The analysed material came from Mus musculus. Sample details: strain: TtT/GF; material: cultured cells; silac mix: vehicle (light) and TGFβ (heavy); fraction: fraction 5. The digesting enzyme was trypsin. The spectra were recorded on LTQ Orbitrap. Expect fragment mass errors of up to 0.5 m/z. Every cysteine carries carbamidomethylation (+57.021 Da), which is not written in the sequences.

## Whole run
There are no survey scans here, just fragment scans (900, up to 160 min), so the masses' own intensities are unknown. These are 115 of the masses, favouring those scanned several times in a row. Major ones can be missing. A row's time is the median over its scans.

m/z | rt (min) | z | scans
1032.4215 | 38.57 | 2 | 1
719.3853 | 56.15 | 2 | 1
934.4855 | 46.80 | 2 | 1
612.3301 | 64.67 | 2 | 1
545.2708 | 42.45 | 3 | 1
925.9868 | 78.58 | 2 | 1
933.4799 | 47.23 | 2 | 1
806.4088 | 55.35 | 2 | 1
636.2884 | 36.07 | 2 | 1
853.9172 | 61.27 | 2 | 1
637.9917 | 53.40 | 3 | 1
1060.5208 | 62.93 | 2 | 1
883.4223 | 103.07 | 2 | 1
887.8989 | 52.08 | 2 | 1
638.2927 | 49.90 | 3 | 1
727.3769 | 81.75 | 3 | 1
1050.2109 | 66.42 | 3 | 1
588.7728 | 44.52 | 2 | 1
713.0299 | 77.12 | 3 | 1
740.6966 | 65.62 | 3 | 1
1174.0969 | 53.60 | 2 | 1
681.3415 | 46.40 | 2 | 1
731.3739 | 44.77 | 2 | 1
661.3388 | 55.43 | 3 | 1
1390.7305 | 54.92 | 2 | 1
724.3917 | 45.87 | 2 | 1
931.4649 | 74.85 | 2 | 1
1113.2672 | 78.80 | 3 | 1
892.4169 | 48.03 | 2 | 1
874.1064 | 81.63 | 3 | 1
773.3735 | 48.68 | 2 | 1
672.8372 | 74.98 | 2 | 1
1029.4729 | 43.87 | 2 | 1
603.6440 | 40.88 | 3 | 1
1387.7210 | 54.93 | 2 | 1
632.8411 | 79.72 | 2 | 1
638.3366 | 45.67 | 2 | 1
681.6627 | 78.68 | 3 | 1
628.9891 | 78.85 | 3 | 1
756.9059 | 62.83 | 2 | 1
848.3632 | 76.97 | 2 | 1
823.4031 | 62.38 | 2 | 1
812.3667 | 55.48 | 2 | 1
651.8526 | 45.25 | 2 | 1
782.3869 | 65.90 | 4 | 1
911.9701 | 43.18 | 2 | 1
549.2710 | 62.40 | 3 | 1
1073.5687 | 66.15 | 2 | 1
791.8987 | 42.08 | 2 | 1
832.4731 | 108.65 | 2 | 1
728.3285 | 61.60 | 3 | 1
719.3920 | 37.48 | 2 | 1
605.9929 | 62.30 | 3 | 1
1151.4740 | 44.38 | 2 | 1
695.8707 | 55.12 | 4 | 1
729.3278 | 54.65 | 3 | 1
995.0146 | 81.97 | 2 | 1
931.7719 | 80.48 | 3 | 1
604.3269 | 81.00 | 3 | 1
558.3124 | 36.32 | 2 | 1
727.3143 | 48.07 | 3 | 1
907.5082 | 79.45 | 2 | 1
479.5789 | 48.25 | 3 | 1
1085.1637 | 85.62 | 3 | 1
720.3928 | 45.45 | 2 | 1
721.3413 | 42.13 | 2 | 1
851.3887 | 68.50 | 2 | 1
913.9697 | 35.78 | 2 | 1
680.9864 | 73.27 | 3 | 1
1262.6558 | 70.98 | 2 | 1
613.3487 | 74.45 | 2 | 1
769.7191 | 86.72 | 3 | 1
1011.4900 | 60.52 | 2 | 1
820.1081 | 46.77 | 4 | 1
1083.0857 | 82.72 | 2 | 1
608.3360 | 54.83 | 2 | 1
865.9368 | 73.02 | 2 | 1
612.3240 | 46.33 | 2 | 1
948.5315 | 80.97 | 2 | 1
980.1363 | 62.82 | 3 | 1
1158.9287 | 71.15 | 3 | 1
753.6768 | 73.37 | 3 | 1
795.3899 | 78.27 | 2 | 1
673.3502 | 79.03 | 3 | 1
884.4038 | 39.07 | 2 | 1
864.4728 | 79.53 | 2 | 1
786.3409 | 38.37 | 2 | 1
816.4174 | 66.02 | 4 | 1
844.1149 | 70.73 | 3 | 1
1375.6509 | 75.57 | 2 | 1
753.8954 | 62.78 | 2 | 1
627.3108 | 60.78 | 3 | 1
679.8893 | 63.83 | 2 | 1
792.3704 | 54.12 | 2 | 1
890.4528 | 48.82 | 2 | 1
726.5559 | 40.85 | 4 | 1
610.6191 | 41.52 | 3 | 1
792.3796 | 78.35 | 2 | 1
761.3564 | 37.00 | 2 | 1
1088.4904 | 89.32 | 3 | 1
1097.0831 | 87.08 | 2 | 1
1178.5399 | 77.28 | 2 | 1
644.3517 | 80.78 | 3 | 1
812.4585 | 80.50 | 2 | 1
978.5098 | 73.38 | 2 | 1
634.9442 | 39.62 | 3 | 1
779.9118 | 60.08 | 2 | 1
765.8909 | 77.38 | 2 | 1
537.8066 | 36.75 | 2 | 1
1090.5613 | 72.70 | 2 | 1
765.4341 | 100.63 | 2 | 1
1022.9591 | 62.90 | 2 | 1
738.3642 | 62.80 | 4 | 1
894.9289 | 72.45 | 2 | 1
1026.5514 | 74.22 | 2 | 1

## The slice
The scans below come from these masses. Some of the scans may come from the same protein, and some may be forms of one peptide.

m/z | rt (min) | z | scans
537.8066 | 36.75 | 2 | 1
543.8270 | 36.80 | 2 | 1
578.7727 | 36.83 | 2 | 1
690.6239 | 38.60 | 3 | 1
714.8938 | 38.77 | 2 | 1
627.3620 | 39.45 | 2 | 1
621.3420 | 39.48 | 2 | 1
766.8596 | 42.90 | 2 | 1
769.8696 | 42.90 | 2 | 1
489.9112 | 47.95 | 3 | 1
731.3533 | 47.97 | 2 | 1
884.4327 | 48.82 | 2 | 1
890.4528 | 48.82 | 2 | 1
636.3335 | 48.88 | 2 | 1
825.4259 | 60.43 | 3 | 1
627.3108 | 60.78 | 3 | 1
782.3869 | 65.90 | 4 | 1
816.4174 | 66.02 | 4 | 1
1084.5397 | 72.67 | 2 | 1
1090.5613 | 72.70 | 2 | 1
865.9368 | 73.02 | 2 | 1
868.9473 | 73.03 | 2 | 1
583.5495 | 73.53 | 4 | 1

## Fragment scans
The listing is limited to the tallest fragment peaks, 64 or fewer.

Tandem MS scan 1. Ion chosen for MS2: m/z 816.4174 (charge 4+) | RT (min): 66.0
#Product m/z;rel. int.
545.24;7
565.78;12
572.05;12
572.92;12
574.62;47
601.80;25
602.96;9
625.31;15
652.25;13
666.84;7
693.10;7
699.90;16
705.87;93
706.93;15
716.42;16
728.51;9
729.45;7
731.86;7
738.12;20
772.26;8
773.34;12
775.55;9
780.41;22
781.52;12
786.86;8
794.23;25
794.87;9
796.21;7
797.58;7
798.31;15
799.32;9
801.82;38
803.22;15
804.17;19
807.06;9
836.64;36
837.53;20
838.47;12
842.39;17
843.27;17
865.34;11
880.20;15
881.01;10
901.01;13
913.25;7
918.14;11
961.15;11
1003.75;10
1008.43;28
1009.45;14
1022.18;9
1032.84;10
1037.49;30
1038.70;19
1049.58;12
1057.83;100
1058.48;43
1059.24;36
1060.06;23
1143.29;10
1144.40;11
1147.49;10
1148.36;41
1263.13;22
Peak labels: {"y5": 625.31, "y10": 1148.36, "y13++ +TNV": 731.86, "y15++ +GA": 796.21, "b11++": 545.24, "b12++ +I": 601.80, "b14++ +TQ": 716.42, "b15++ +Q": 780.41, "b17++ +IG": 865.34, "b18++ +A": 901.01, "b20++ +TN": 1008.43, "b21++ +V": 1057.83, "b21+++": 705.87, "b25++": 1263.13, "y15-H2O++": 786.86, "b16++ or b25-H2O+++": 836.64}
First choice: HTHVQDGEAGGITQQIGATNVPLEAINEQTK(+6.02)
Estimated probability: 99%
Close rivals: none
Source protein: Eukaryotic translation initiation factor 5B (Eif5b, Q05D44)

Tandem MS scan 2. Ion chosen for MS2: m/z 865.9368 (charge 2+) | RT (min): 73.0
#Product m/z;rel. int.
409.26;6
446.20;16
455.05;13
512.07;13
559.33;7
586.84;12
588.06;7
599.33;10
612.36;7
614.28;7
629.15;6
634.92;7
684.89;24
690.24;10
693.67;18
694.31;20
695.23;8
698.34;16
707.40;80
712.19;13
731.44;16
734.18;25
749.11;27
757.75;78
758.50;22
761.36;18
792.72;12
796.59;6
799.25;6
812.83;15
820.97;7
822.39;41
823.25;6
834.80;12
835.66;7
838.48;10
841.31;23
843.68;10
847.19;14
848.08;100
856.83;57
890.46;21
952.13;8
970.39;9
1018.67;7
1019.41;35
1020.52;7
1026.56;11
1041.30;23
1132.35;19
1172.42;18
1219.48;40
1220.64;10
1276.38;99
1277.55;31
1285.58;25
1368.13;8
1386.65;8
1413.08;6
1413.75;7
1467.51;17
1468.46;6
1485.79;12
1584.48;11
Peak labels: {"y4": 446.20, "y5 +L": 559.33, "y6 +M": 690.24, "y7 +A": 761.36, "y8 +E": 890.46, "y9 +E": 1019.41, "y11 +SL": 1219.48, "y13 +HG": 1413.75, "y13++": 707.40, "y14++ +T": 757.75, "y15++ +E": 822.39, "b4": 455.05, "b5 +G": 512.07, "b7 +SL": 712.19, "b8 +E": 841.31, "b9 +E": 970.39, "b10 +A": 1041.30, "b11 +M": 1172.42, "b11++": 586.84, "b12 +L": 1285.58, "b13 +T": 1386.65, "y13-H2O++": 698.34, "b7-H2O": 694.31, "b14-H2O": 1467.51, "precursor-H2O++": 856.83, "y9 isotope": 1020.52, "y11 isotope": 1220.64, "b14-H2O isotope": 1468.46}
First choice: SETHGSLEEAMLTVVK
Estimated probability: 99%
Close rivals: none
Source protein: Annexin A8 (Anxa8, O35640)

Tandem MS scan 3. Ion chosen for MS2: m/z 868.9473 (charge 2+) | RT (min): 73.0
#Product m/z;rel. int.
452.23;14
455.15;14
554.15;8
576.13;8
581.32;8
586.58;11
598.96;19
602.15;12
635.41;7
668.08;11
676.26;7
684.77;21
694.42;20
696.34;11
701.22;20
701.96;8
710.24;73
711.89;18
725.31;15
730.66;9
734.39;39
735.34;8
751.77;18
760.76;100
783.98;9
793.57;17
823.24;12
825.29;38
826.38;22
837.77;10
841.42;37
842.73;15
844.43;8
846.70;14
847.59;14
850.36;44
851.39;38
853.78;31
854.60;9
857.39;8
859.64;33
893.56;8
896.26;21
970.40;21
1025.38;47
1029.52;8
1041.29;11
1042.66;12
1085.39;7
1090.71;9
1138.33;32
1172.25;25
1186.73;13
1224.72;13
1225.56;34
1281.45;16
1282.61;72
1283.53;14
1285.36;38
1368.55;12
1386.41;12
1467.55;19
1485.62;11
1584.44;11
Against scan 2, the neutral mass is about 6.02 Da heavier. The peaks in common include scan 2's b7, b8, b9, b10, b11, b11++, b12 and b13. Moved by the same mass: that scan's y4 to 452.23, y6 to 696.34, y8 to 896.26, y9 to 1025.38, y11 to 1225.56.
Peak labels: {"y4": 452.23, "y6 +ML": 696.34, "y8 +EA": 896.26, "y9 +E": 1025.38, "y10 +L": 1138.33, "y11 +S": 1225.56, "y12 +G": 1282.61, "y13++ +H": 710.24, "y14++ +T": 760.76, "y15++ +E": 825.29, "b4": 455.15, "b6 +GS": 598.96, "b7 +L": 711.89, "b8 +E": 841.42, "b9 +E": 970.40, "b10 +A": 1041.29, "b11 +M": 1172.25, "b11++": 586.58, "b12 +L": 1285.36, "b13 +T": 1386.41, "b14 +V": 1485.62, "b15 +V": 1584.44, "b8-H2O": 823.24, "b13-H2O": 1368.55, "b14-H2O": 1467.55, "precursor-H2O++": 859.64, "y12 isotope": 1283.53}
First choice: SETHGSLEEAMLTVVK(+6.02)
Estimated probability: 99%
Close rivals: none
Source protein: Annexin A8 (Anxa8, O35640)

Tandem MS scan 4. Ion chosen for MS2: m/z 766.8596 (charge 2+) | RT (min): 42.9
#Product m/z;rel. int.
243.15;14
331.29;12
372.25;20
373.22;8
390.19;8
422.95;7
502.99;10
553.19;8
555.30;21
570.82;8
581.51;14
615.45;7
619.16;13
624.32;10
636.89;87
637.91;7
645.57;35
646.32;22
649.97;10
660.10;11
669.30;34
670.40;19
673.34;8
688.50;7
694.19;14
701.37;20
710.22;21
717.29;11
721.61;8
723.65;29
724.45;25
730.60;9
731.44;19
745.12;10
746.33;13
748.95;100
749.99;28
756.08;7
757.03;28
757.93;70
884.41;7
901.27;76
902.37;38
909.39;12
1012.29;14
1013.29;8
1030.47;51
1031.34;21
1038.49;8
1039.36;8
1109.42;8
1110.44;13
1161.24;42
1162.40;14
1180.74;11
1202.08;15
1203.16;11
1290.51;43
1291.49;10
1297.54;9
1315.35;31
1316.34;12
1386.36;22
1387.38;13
Peak labels: {"y3 +LAK": 331.29, "y5 +SH": 555.30, "y6 +N": 669.30, "y8 +MT": 901.27, "y9 +E": 1030.47, "y10 +M": 1161.24, "y11 +E": 1290.51, "y11++": 645.57, "y12++ +E": 710.22, "b2 +IE": 243.15, "b3 +E": 372.25, "b4 +M": 502.99, "b11": 1315.35, "b12 +A": 1386.36, "y8-NH3": 884.41, "y9-H2O": 1012.29, "y11-H2O++": 636.89, "b6-H2O": 745.12, "b11-H2O": 1297.54, "precursor-H2O++": 757.93, "y6 isotope": 670.40, "y8 isotope": 902.37, "y9 isotope": 1031.34, "y10 isotope": 1162.40, "y11 isotope": 1291.49, "b11 isotope": 1316.34, "b12 isotope": 1387.38}
First choice: IEEMEMTNSHLAK
Estimated probability: 99%
Close rivals: none
Source protein: Leucine-rich repeat flightless-interacting protein 2 (Lrrfip2, Q91WK0)

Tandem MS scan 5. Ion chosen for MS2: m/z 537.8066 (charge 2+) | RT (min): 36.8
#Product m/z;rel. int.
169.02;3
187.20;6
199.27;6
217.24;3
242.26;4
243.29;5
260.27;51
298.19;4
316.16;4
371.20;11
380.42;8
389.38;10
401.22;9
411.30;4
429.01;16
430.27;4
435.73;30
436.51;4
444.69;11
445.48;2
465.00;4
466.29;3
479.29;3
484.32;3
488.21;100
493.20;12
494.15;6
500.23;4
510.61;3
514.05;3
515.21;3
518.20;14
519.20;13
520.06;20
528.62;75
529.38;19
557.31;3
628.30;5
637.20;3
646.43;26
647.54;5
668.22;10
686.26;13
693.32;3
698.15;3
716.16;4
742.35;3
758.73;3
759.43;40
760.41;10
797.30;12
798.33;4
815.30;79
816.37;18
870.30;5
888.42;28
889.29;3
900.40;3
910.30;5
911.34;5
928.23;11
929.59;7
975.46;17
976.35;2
Peak labels: {"y2 +LK": 260.27, "y4 +EE": 518.20, "y5 +K": 646.43, "y6 +L": 759.43, "y7 +E": 888.42, "y7++": 444.69, "y8 +S": 975.46, "y8++": 488.21, "b3 +VSE": 316.16, "b4 +L": 429.01, "b5 +K": 557.31, "b6 +E": 686.26, "b7 +E": 815.30, "y4-H2O": 500.23, "y5-H2O": 628.30, "y6-NH3": 742.35, "y7-H2O++": 435.73, "b2-H2O": 169.02, "b3-H2O": 298.19, "b6-H2O": 668.22, "b7-H2O": 797.30, "a8": 900.40, "y3-H2O or y6-H2O++": 371.20, "precursor-H2O++": 528.62, "y5 isotope": 647.54, "y6 isotope": 760.41, "b7 isotope": 816.37, "y7 isotope": 889.29, "y8 isotope": 976.35}
First choice: VSELKEELK
Estimated probability: 99%
Close rivals: none
Source protein: Heterogeneous nuclear ribonucleoprotein U (Hnrnpu, Q8VEK3)

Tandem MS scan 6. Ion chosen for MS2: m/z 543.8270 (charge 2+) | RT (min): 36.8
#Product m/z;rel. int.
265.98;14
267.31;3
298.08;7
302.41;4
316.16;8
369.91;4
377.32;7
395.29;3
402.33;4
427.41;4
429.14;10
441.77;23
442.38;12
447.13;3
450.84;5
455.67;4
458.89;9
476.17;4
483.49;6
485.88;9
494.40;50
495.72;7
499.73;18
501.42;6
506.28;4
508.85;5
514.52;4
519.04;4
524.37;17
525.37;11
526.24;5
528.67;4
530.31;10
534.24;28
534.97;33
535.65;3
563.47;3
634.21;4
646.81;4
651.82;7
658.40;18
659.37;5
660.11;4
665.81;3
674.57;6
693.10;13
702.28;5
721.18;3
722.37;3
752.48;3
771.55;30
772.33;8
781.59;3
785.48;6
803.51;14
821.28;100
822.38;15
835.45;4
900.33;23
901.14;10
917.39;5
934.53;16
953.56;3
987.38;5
Compared with scan 5, the neutral mass is about 12.04 Da heavier. Shared peaks include scan 5's b3 and b4. Moved by the same mass, divided by the ion's charge: scan 5's y5 to 658.40, y6 to 771.55, y7 to 900.33, y8++ to 494.40.
Peak labels: {"y2 +LK(+6.02)": 265.98, "y3 +E": 395.29, "y4 +E": 524.37, "y5 +K(+6.02)": 658.40, "y6 +L": 771.55, "y7 +E": 900.33, "y8++ +S": 494.40, "b3 +VSE": 316.16, "b4 +L": 429.14, "b5 +K(+6.02)": 563.47, "b7 +EE": 821.28, "b8 +L": 934.53, "y4-H2O": 506.28, "y7-H2O++": 441.77, "b3-H2O": 298.08, "b7-H2O": 803.51, "b8-NH3": 917.39, "precursor-H2O++": 534.97, "y5 isotope": 659.37, "b7 isotope": 822.38, "y7 isotope": 901.14}
First choice: VSELK(+6.02)EELK(+6.02)
Estimated probability: 99%
Close rivals: none
Source protein: Heterogeneous nuclear ribonucleoprotein U (Hnrnpu, Q8VEK3)

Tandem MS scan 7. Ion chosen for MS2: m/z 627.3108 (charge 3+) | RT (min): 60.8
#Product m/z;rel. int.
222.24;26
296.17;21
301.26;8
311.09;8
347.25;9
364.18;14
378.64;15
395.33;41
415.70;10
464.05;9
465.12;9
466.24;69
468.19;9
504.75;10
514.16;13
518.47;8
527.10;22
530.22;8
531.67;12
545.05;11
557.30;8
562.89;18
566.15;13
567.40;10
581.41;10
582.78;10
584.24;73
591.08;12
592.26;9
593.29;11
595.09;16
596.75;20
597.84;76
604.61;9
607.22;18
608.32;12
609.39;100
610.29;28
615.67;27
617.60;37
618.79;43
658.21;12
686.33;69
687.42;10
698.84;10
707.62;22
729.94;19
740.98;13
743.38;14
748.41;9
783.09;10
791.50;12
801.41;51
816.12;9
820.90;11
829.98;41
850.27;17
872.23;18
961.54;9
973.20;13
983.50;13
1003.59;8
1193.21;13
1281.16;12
Peak labels: {"y2 +DR(+6.02)": 296.17, "y3 +V": 395.33, "y4 +A": 466.24, "y6 +GY": 686.33, "y7 +D": 801.41, "y9 +MA": 1003.59, "y16++": 829.98, "b2 +SK(+6.02)": 222.24, "b6": 518.47, "b8 +MV": 748.41, "b10++ +EM": 504.75, "b12++ +AD": 597.84, "b15++ +GYA": 743.38, "b17++ +VD": 850.27, "y16-H2O++": 820.90, "b3-H2O": 301.26, "b14-H2O++": 698.84, "y6 isotope": 687.42}
First choice: SK(+6.02)PGAAMVEMADGYAVDR(+6.02)
Estimated probability: 99%
Close rivals: none
Source protein: Heterogeneous nuclear ribonucleoprotein L (Hnrnpl, Q8R081)

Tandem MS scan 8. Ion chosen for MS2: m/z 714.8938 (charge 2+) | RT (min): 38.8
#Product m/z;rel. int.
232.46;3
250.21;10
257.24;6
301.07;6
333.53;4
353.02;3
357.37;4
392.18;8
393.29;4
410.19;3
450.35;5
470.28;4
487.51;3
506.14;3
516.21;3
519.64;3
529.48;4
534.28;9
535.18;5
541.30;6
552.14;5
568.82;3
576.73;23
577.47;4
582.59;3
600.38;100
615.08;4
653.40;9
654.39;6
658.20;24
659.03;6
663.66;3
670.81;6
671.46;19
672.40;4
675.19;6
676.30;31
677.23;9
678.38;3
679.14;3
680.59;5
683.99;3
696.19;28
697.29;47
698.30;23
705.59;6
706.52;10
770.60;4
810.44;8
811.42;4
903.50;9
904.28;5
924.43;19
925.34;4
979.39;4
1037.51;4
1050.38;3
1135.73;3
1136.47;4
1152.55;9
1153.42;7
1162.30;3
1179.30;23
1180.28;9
Peak labels: {"y2 +PK(+6.02)": 250.21, "y4 +AE": 450.35, "y6 +PE": 676.30, "y7 +K(+6.02)": 810.44, "y8 +N": 924.43, "y9 +L": 1037.51, "y10 +D": 1152.55, "y10++": 576.73, "b3 +IYD": 392.18, "b8": 979.39, "b9 +A": 1050.38, "y11++ or y6-H2O": 658.20, "y6 isotope": 677.23, "y7 isotope": 811.42, "y8 isotope": 925.34, "y10 isotope": 1153.42}
First choice: IYDLNK(+6.02)PEAEPK(+6.02)
Estimated probability: 99%
Close rivals: none
Source protein: Serine-threonine kinase receptor-associated protein (Strap, Q9Z1Z2)

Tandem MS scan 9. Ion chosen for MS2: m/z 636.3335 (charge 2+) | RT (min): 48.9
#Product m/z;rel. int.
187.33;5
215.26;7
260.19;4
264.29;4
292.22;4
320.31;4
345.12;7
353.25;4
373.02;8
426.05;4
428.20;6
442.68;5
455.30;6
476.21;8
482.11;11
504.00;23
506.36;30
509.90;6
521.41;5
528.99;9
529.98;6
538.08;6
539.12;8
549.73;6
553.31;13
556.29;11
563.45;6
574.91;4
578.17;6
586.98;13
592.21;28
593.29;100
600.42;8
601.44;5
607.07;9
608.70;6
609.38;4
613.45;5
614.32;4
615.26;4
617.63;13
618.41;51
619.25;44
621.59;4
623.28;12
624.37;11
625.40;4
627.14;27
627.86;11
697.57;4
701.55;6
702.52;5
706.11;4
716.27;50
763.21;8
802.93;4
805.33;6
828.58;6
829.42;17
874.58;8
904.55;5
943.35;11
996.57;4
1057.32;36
Peak labels: {"y3 +AEK(+6.02)": 353.25, "y4 +E": 482.11, "y5 +A": 553.31, "y6 +Y": 716.27, "y7 +L": 829.42, "y8 +N": 943.35, "y9 +N": 1057.32, "b2 +TL": 215.26, "b5 +NNL": 556.29, "b4-NH3": 426.05, "b5-H2O": 538.08, "b5-NH3": 539.12, "precursor-H2O++": 627.14}
First choice: TLNNLYAEAEK(+6.02)
Estimated probability: 99%
Close rivals: none
Source protein: Golgin subfamily A member 7 (Golga7, Q91W53)

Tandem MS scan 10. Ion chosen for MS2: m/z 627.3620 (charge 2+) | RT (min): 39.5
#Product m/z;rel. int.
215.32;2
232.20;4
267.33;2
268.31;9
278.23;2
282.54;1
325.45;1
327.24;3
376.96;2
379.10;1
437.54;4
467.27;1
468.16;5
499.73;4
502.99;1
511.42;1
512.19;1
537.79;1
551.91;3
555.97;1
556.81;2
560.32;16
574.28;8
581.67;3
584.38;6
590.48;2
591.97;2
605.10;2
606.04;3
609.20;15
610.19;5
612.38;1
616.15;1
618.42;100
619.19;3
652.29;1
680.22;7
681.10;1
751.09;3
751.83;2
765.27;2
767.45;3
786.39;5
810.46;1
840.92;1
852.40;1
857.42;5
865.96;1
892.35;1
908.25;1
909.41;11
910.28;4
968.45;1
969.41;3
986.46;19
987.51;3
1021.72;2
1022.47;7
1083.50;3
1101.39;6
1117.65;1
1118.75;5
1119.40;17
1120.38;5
Peak labels: {"y4": 468.16, "y6 +VL": 680.22, "y8 +ND": 909.41, "y9 +I": 1022.47, "y10 +P": 1119.40, "y10++": 560.32, "b2 +K(+6.02)P": 232.20, "b5 +IND": 574.28, "b7 +VL": 786.39, "b8 +A": 857.42, "b9 +E": 986.46, "b3-H2O": 327.24, "b9-NH3": 969.41, "b10-H2O": 1083.50, "precursor-H2O++": 618.42, "y6 isotope": 681.10, "y8 isotope": 910.28, "b9 isotope": 987.51, "y10 isotope": 1120.38}
First choice: K(+6.02)PINDVLAEDK(+6.02)
Estimated probability: 99%
Close rivals: none
Source protein: Small ribosomal subunit protein mS22 (Mrps22, Q9CXW2)

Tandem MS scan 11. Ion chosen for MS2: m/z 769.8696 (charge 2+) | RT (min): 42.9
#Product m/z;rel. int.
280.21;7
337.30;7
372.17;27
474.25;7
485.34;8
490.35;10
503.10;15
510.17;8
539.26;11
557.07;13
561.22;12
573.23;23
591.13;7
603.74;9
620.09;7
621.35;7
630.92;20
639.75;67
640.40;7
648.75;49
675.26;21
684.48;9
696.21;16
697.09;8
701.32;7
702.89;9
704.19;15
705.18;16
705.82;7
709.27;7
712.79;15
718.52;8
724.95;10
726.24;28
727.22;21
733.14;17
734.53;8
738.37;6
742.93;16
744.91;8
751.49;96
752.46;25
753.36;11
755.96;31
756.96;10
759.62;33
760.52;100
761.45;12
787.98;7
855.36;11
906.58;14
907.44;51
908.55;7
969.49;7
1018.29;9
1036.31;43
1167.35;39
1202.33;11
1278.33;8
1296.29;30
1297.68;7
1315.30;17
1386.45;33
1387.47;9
Relative to scan 4, the neutral mass is about 6.02 Da heavier. Shared peaks include scan 4's b3, b4, b11 and b12. Moved by the same mass: scan 4's y3 to 337.30, y5 to 561.22, y6 to 675.26, y8 to 907.44, y9 to 1036.31.
Peak labels: {"y3 +LAK(+6.02)": 337.30, "y4 +H": 474.25, "y5 +S": 561.22, "y6 +N": 675.26, "y8 +MT": 907.44, "y9 +E": 1036.31, "y10 +M": 1167.35, "y11 +E": 1296.29, "y11++": 648.75, "b3 +IEE": 372.17, "b4 +M": 503.10, "b10": 1202.33, "b11 +L": 1315.30, "b12 +A": 1386.45, "y9-H2O": 1018.29, "y11-H2O": 1278.33, "y11-H2O++": 639.75, "precursor-H2O++": 760.52, "y8 isotope": 908.55, "b12 isotope": 1387.47}
First choice: IEEMEMTNSHLAK(+6.02)
Estimated probability: 98%
Close rivals: none
Source protein: Leucine-rich repeat flightless-interacting protein 2 (Lrrfip2, Q91WK0)

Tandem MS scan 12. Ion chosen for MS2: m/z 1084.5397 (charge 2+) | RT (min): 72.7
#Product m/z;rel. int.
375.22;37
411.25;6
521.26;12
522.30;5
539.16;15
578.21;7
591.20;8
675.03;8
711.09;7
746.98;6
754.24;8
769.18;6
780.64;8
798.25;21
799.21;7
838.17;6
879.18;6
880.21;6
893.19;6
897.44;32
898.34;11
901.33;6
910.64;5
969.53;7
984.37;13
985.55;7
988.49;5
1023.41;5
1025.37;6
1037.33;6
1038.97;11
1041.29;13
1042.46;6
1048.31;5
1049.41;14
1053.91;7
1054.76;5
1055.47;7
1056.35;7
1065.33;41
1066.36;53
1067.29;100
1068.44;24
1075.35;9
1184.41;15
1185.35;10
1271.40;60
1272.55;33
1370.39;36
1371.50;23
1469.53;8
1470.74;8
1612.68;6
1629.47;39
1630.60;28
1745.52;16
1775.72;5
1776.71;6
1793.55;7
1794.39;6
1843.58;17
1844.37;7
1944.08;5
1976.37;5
Peak labels: {"y3 +AER": 375.22, "y5 +TD": 591.20, "y6 +Y": 754.24, "y7 +F": 901.33, "y8 +S": 988.49, "y10 +VP": 1184.41, "y11 +S": 1271.40, "y12 +V": 1370.39, "y13 +V": 1469.53, "y14 +C": 1629.47, "y16 +VD": 1843.58, "b5": 539.16, "b7 +CV": 798.25, "b8 +V": 897.44, "b9 +S": 984.37, "b16": 1793.55, "y14-NH3": 1612.68, "b5-H2O": 521.26, "b8-H2O": 879.18, "b8-NH3": 880.21, "b10-H2O": 1065.33, "b10-NH3": 1066.36, "b16-H2O": 1775.72, "a10": 1055.47, "precursor-H2O++": 1075.35, "b7 isotope": 799.21, "b8 isotope": 898.34, "b9 isotope": 985.55, "y10 isotope": 1185.35, "y11 isotope": 1272.55, "y12 isotope": 1371.50, "y14 isotope": 1630.60, "b16 isotope": 1794.39}
First choice: KPVVDCVVSVPSFYTDAER
Estimated probability: 99%
Close rivals: none
Source protein: Heat shock 70 kDa protein 4 (Hspa4, Q61316)

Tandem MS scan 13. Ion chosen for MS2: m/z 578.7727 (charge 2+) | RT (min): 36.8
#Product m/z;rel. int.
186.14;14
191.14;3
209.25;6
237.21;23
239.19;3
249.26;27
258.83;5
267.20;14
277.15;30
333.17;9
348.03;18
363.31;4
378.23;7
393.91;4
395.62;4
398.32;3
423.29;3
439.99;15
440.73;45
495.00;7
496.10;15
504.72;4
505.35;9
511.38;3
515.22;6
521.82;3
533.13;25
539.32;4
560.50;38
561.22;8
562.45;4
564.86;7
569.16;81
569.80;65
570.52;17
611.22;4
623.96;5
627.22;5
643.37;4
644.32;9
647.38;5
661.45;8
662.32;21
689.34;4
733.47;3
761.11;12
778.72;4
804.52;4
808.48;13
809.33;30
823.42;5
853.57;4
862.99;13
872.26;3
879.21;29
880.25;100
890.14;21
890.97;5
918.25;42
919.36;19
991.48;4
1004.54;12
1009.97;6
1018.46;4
Peak labels: {"y4": 533.13, "y5 +E": 662.32, "y6 +F": 809.33, "y7 +A": 880.25, "y7++": 440.73, "y8++ +E": 505.35, "b2 +FE": 277.15, "b3 +A": 348.03, "b4 +F": 495.00, "b6 +EH": 761.11, "b7 +E": 890.14, "b8 +N": 1004.54, "y3-H2O": 378.23, "y4-H2O": 515.22, "y5-H2O": 644.32, "y8-H2O": 991.48, "y8-H2O++": 496.10, "b7-H2O": 872.26, "a2 or y2-H2O": 249.26, "y2 or y4++": 267.20, "precursor-H2O++": 569.80, "precursor-NH3++": 570.52, "b7 isotope": 890.97}
First choice: FEAFEHENK(+6.02)
Estimated probability: 99%
Close rivals: none
Source protein: Vacuolar protein sorting-associated protein 29 (Vps29, Q9QZ88)

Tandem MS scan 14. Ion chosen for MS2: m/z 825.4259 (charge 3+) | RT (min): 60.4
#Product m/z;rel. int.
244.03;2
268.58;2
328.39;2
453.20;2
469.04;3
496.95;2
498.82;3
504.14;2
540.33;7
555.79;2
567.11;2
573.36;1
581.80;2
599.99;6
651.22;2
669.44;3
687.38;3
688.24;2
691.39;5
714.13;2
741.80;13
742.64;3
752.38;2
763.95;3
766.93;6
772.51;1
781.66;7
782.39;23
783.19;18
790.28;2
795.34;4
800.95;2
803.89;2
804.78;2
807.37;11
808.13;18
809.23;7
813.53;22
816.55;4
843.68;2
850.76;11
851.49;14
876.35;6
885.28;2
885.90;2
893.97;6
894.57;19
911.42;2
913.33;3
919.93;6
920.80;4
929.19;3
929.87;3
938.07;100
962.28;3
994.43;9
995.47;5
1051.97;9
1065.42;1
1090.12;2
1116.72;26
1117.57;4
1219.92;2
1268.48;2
Peak labels: {"y7": 850.76, "y14++": 741.80, "y15++ +M": 807.37, "y18++ +SSS": 938.07, "y19++ +I": 994.43, "y20++ +D": 1051.97, "y21++ +E": 1116.72, "b6": 687.38, "b17++": 893.97, "y18-H2O++": 929.19, "b6-H2O": 669.44}
First choice: LEEDISSSMTNSTAASR(+6.02)PPVTLR(+6.02)
Estimated probability: 99%
Close rivals: none
Source protein: Poly(rC)-binding protein 2 (Pcbp2, Q61990)

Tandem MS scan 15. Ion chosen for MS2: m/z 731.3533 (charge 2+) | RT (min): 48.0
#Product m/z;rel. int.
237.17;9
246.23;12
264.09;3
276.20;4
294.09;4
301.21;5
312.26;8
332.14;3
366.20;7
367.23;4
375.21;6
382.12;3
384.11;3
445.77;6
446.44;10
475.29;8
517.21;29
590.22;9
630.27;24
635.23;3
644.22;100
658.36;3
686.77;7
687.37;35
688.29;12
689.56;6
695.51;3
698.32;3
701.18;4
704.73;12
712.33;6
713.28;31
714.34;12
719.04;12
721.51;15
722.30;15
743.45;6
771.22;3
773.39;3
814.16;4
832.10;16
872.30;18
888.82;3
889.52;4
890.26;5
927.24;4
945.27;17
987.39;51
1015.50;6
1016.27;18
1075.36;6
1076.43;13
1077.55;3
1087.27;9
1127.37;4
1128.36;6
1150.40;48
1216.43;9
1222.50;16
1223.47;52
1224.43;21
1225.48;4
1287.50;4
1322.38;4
Peak labels: {"y2 +AR": 246.23, "y3 +E": 375.21, "y5 +AA": 517.21, "y6 +L": 630.27, "y7 +L": 743.45, "y8 +E": 872.30, "y9 +D": 987.39, "y10 +Y": 1150.40, "b3 +SSH": 312.26, "b4 +Y": 475.29, "b5 +D": 590.22, "b6 +E": 719.04, "b7 +L": 832.10, "b8 +L": 945.27, "b9 +A": 1016.27, "b10 +A": 1087.27, "b11 +E": 1216.43, "b3-H2O": 294.09, "b6-H2O": 701.18, "b7-H2O": 814.16, "b8-H2O": 927.24, "y11++ or b12++": 644.22}
First choice: SSHYDELLAAEAR
Estimated probability: 99%
Close rivals: none
Source protein: Staphylococcal nuclease domain-containing protein 1 (Snd1, Q78PY7)

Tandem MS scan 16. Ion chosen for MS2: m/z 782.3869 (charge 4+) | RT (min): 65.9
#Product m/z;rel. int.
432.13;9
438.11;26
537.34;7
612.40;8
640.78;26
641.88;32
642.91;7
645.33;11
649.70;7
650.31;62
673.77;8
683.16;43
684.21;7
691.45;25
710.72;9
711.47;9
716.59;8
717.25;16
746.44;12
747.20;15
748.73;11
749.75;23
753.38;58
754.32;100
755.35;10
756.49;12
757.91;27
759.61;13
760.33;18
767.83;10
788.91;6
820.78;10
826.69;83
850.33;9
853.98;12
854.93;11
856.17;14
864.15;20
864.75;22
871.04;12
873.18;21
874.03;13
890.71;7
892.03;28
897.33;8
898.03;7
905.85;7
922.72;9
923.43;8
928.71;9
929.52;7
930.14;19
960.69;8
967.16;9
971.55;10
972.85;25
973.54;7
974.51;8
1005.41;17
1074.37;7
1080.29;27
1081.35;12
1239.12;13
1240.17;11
Peak labels: {"y4": 438.11, "y5 +V": 537.34, "y6 +I": 650.31, "y8 +AE": 850.33, "y10 +TE": 1080.29, "y17++": 873.18, "y18++ +V": 922.72, "y22+++": 757.91, "b8": 856.17, "b12++": 641.88, "b13++ +V": 691.45, "b18++": 905.85, "b19++ +H": 974.51, "b20+++ +V": 683.16, "b24++": 1239.12, "b24+++": 826.69, "y10 isotope": 1081.35}
First choice: IPEINSSDMSAHVTSPSGHVTEAEIVPMGK(+6.02)
Estimated probability: 99%
Close rivals: none
Source protein: Filamin-B (Flnb, Q80X90)

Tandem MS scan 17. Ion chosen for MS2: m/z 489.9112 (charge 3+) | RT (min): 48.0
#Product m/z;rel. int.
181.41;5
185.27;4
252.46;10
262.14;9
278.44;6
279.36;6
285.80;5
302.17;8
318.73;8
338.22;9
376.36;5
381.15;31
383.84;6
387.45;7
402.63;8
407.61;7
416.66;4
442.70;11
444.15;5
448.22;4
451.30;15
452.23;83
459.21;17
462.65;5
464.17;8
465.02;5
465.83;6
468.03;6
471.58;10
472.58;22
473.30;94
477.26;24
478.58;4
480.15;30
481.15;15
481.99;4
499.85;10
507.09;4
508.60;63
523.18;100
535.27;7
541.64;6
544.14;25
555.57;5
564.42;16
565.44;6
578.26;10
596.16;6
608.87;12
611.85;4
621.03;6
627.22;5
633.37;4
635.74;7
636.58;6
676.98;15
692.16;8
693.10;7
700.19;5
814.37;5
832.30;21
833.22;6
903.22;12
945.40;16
Relative to scan 15, this peptide measures about 6.02 Da heavier. Shared peaks include scan 15's b7 and b8. Shifted by that mass: that scan's y3 to 381.15, y5 to 523.18.
Peak labels: {"y3 +EAR(+6.02)": 381.15, "y4 +A": 452.23, "y5 +A": 523.18, "y5++": 262.14, "y6++ +L": 318.73, "b7": 832.30, "b7++": 416.66, "b8 +L": 945.40, "b8++": 473.30, "b9++ +A": 508.60, "b10++ +A": 544.14, "b11++ +E": 608.87, "b9-H2O++": 499.85, "b7 isotope": 833.22}
First choice: SSHYDELLAAEAR(+6.02)
Estimated probability: 99%
Close rivals: none
Source protein: Staphylococcal nuclease domain-containing protein 1 (Snd1, Q78PY7)

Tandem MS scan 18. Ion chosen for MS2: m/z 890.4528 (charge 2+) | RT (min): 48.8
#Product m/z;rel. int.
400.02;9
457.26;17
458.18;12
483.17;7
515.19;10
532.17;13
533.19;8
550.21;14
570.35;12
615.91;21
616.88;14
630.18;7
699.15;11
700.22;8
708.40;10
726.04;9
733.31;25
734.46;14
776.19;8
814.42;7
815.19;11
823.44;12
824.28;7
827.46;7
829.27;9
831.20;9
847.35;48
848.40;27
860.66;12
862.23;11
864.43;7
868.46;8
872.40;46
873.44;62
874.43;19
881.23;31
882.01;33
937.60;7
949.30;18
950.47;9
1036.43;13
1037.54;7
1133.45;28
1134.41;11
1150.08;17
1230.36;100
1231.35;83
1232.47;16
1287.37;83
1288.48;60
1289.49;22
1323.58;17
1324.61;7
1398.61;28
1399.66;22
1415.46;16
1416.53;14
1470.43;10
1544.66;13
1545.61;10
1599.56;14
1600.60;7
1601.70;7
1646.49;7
Peak labels: {"y3 +FER(+6.02)": 457.26, "y4 +I": 570.35, "y5 +Y": 733.31, "y6 +E": 862.23, "y7 +S": 949.30, "y8 +S": 1036.43, "y9 +P": 1133.45, "y10 +P": 1230.36, "y10++": 615.91, "y11 +G": 1287.37, "y12 +Q": 1415.46, "y12++": 708.40, "y13 +E": 1544.66, "y14++ +T": 823.44, "b5": 550.21, "b8 +PPS": 831.20, "b12": 1323.58, "b13 +F": 1470.43, "b14 +E": 1599.56, "y12-NH3": 1398.61, "b5-H2O": 532.17, "b6-NH3": 630.18, "precursor-H2O++": 881.23, "y5 isotope": 734.46, "y7 isotope": 950.47, "y8 isotope": 1037.54, "y9 isotope": 1134.41, "y10 isotope": 1231.35, "y11 isotope": 1288.48, "b12 isotope": 1324.61, "y12-NH3 isotope": 1399.66, "y12 isotope": 1416.53, "y13 isotope": 1545.61, "b14 isotope": 1600.60}
First choice: K(+6.02)TEQGPPSSEYIFER(+6.02)
Estimated probability: 99%
Close rivals: none
Source protein: Ornithine aminotransferase, mitochondrial (Oat, P29758)

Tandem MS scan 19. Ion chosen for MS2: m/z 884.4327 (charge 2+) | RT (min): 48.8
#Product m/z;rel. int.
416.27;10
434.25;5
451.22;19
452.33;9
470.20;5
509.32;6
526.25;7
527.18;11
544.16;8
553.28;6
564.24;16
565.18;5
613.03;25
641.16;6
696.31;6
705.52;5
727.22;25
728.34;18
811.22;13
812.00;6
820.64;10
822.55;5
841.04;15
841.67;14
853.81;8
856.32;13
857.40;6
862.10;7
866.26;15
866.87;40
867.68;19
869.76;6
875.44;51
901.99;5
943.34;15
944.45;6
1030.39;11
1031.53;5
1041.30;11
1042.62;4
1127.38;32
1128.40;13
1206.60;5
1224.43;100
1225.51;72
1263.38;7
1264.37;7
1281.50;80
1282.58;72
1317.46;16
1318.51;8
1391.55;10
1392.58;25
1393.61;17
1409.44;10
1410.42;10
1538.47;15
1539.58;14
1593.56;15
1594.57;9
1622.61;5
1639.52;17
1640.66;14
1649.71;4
Peak labels: {"y3 +FER": 451.22, "y5 +YI": 727.22, "y6 +E": 856.32, "y7 +S": 943.34, "y8 +S": 1030.39, "y9 +P": 1127.38, "y10 +P": 1224.43, "y11 +G": 1281.50, "y12 +Q": 1409.44, "y13 +E": 1538.47, "y14 +T": 1639.52, "b5": 544.16, "b6 +P": 641.16, "b10": 1041.30, "b12 +YI": 1317.46, "b14 +FE": 1593.56, "y11-H2O": 1263.38, "y11-NH3": 1264.37, "y12-H2O": 1391.55, "y12-NH3": 1392.58, "y12-H2O++": 696.31, "y14-NH3": 1622.61, "y14-H2O++": 811.22, "b4-NH3": 470.20, "b5-H2O": 526.25, "b5-NH3": 527.18, "y4 or y9++": 564.24, "precursor-H2O++": 875.44, "y6 isotope": 857.40, "y7 isotope": 944.45, "y8 isotope": 1031.53, "y9 isotope": 1128.40, "y10 isotope": 1225.51, "y11 isotope": 1282.58, "b12 isotope": 1318.51, "y12-NH3 isotope": 1393.61, "y12 isotope": 1410.42, "y13 isotope": 1539.58, "b14 isotope": 1594.57, "y14 isotope": 1640.66}
First choice: KTEQGPPSSEYIFER
Estimated probability: 99%
Close rivals: none
Source protein: Ornithine aminotransferase, mitochondrial (Oat, P29758)

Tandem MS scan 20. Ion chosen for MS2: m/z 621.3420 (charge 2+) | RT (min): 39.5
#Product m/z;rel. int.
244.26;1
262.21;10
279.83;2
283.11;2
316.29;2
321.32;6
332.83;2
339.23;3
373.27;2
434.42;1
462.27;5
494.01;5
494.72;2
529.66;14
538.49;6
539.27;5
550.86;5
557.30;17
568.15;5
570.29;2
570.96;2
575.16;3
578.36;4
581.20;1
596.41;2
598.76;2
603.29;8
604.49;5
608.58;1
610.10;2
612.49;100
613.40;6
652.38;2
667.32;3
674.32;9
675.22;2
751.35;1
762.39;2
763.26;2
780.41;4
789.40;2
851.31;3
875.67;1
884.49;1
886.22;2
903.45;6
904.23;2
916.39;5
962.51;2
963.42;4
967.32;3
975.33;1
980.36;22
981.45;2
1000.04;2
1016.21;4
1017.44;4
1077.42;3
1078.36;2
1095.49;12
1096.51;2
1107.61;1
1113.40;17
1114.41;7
Peak labels: {"y2 +DK": 262.21, "y4 +AE": 462.27, "y5 +L": 575.16, "y6 +V": 674.32, "y8 +ND": 903.45, "y10 +PI": 1113.40, "b3 +KPI": 339.23, "b5 +ND": 568.15, "b6 +V": 667.32, "b7 +L": 780.41, "b8 +A": 851.31, "b9 +E": 980.36, "b10 +D": 1095.49, "b3-H2O": 321.32, "b9-NH3": 963.42, "b10-H2O": 1077.42, "y10++ or y5-H2O": 557.30, "precursor-H2O++": 612.49, "y6 isotope": 675.22, "b9 isotope": 981.45, "y10 isotope": 1114.41}
First choice: KPINDVLAEDK
Estimated probability: 99%
Close rivals: none
Source protein: Small ribosomal subunit protein mS22 (Mrps22, Q9CXW2)

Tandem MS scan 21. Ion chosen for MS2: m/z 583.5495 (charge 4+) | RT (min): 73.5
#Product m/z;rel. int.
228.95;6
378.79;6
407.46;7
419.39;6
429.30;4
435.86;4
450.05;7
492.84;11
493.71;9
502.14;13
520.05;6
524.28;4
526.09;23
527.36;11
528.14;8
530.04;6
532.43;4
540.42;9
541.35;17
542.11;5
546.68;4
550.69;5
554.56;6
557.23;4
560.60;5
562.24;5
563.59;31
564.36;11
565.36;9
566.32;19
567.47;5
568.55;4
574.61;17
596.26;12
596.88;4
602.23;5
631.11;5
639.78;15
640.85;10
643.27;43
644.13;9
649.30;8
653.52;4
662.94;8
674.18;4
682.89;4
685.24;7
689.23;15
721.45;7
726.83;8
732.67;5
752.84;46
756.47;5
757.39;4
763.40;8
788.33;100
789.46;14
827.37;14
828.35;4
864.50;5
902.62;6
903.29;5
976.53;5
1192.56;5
Peak labels: {"y5": 643.27, "y6 +L": 756.47, "y6++": 378.79, "y7 +A": 827.37, "y9++ +PE": 527.36, "b10++": 596.26, "b11++ +S": 639.78, "b13++ +PE": 752.84, "b13+++": 502.14, "b14++ +A": 788.33, "b14+++": 526.09, "b15+++ +L": 563.59, "b16++ +D": 902.62, "y5 isotope": 644.13, "y7 isotope": 828.35}
First choice: FVHSENQHLVSPEALDFLDK(+6.02)
Estimated probability: 90%
Close rivals: none
Source protein: Casein kinase II subunit alpha (Csnk2a1, Q60737)

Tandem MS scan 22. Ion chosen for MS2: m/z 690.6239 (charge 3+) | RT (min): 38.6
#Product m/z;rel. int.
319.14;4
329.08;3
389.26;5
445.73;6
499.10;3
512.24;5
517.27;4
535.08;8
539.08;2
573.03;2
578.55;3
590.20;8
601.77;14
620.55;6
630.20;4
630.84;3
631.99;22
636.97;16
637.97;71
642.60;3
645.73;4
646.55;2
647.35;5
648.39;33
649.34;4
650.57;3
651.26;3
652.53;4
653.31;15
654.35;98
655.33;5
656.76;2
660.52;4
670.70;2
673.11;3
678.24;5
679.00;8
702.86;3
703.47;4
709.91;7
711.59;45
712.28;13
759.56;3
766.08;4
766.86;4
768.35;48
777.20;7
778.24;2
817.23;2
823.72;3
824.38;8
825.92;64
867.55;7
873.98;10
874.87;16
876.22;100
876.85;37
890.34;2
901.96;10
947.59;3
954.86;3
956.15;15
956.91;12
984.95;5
Peak labels: {"y4": 512.24, "y7 +GAH": 777.20, "y8 +I": 890.34, "y10++ +CE": 590.20, "y11++ +E": 654.35, "y12++ +N": 712.28, "y13++ +I": 768.35, "y14++ +D": 825.92, "y15++ +T": 876.22, "y16++ +C": 956.15, "y16+++": 637.97, "y17++ +G": 984.95, "b3 +TGC": 319.14, "b5 +TD": 535.08, "b6 +I": 648.39, "b6-H2O": 630.20, "y7 isotope": 778.24}
First choice: TGCTDINECEIGAHNCGR(+6.02)
Estimated probability: 99%
Close rivals: none
Source protein: Fibrillin-1 (Fbn1, Q61554)

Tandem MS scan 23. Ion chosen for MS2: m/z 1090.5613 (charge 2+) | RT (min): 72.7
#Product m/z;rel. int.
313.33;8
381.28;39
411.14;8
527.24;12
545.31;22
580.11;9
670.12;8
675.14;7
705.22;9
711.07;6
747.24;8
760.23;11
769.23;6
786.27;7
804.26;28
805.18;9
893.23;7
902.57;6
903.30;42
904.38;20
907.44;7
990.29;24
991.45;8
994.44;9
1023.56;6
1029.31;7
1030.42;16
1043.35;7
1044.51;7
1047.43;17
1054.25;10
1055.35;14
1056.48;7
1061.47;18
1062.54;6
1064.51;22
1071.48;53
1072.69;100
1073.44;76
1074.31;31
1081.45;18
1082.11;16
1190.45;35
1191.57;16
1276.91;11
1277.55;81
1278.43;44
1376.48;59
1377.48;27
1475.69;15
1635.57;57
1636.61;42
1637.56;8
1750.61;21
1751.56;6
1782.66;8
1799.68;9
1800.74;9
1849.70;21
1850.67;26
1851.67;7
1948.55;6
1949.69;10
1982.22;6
Peak labels: {"y6": 760.23, "y7 +F": 907.44, "y8 +S": 994.44, "y10 +VP": 1190.45, "y11 +S": 1277.55, "y12 +V": 1376.48, "y13 +V": 1475.69, "y14 +C": 1635.57, "y15 +D": 1750.61, "y16 +V": 1849.70, "y18++ +PV": 1023.56, "b6": 705.22, "b7 +V": 804.26, "b8 +V": 903.30, "b9 +S": 990.29, "b16": 1799.68, "y5-NH3": 580.11, "b5-H2O": 527.24, "b7-H2O": 786.27, "b10-H2O": 1071.48, "b16-NH3": 1782.66, "a10": 1061.47, "b5 or b10++": 545.31, "precursor-H2O++": 1081.45, "b7 isotope": 805.18, "b8 isotope": 904.38, "b9 isotope": 991.45, "y10 isotope": 1191.57, "y11 isotope": 1278.43, "y12 isotope": 1377.48, "y14 isotope": 1636.61, "y15 isotope": 1751.56, "b16 isotope": 1800.74, "y16 isotope": 1850.67}
First choice: K(+6.02)PVVDCVVSVPSFYTDAER(+6.02)
Estimated probability: 99%
Close rivals: none
Source protein: Heat shock 70 kDa protein 4 (Hspa4, Q61316)

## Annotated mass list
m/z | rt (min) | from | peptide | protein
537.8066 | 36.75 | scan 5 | VSELKEELK | Hnrnpu
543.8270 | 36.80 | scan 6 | VSELK(+6.02)EELK(+6.02) | Hnrnpu
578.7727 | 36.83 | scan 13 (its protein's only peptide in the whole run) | FEAFEHENK(+6.02) | Vps29 (rests on one peptide)
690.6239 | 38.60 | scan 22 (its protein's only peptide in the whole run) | TGCTDINECEIGAHNCGR(+6.02) | Fbn1 (rests on one peptide)
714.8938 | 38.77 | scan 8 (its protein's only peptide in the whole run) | IYDLNK(+6.02)PEAEPK(+6.02) | Strap (rests on one peptide)
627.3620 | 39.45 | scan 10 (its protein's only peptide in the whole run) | K(+6.02)PINDVLAEDK(+6.02) | Mrps22 (rests on one peptide)
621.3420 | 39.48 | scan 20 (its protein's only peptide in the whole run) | KPINDVLAEDK | Mrps22 (rests on one peptide)
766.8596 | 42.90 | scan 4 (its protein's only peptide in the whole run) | IEEMEMTNSHLAK | Lrrfip2 (rests on one peptide)
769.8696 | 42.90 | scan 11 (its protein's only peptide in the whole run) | IEEMEMTNSHLAK(+6.02) | Lrrfip2 (rests on one peptide)
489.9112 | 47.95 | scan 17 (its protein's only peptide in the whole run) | SSHYDELLAAEAR(+6.02) | Snd1 (rests on one peptide)
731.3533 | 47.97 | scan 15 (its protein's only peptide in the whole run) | SSHYDELLAAEAR | Snd1 (rests on one peptide)
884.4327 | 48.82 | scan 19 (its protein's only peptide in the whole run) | KTEQGPPSSEYIFER | Oat (rests on one peptide)
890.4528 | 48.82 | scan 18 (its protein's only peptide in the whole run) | K(+6.02)TEQGPPSSEYIFER(+6.02) | Oat (rests on one peptide)
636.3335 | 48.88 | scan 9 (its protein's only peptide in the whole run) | TLNNLYAEAEK(+6.02) | Golga7 (rests on one peptide)
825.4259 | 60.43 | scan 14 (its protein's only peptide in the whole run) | LEEDISSSMTNSTAASR(+6.02)PPVTLR(+6.02) | Pcbp2 (rests on one peptide)
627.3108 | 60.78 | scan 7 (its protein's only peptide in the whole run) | SK(+6.02)PGAAMVEMADGYAVDR(+6.02) | Hnrnpl (rests on one peptide)
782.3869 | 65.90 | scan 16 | IPEINSSDMSAHVTSPSGHVTEAEIVPMGK(+6.02) | Flnb
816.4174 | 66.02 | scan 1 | HTHVQDGEAGGITQQIGATNVPLEAINEQTK(+6.02) | Eif5b
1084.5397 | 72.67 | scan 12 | KPVVDCVVSVPSFYTDAER | Hspa4
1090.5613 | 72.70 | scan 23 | K(+6.02)PVVDCVVSVPSFYTDAER(+6.02) | Hspa4
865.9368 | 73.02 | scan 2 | SETHGSLEEAMLTVVK | Anxa8
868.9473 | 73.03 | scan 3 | SETHGSLEEAMLTVVK(+6.02) | Anxa8
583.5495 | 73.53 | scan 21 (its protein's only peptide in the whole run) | FVHSENQHLVSPEALDFLDK(+6.02) | Csnk2a1 (rests on one peptide)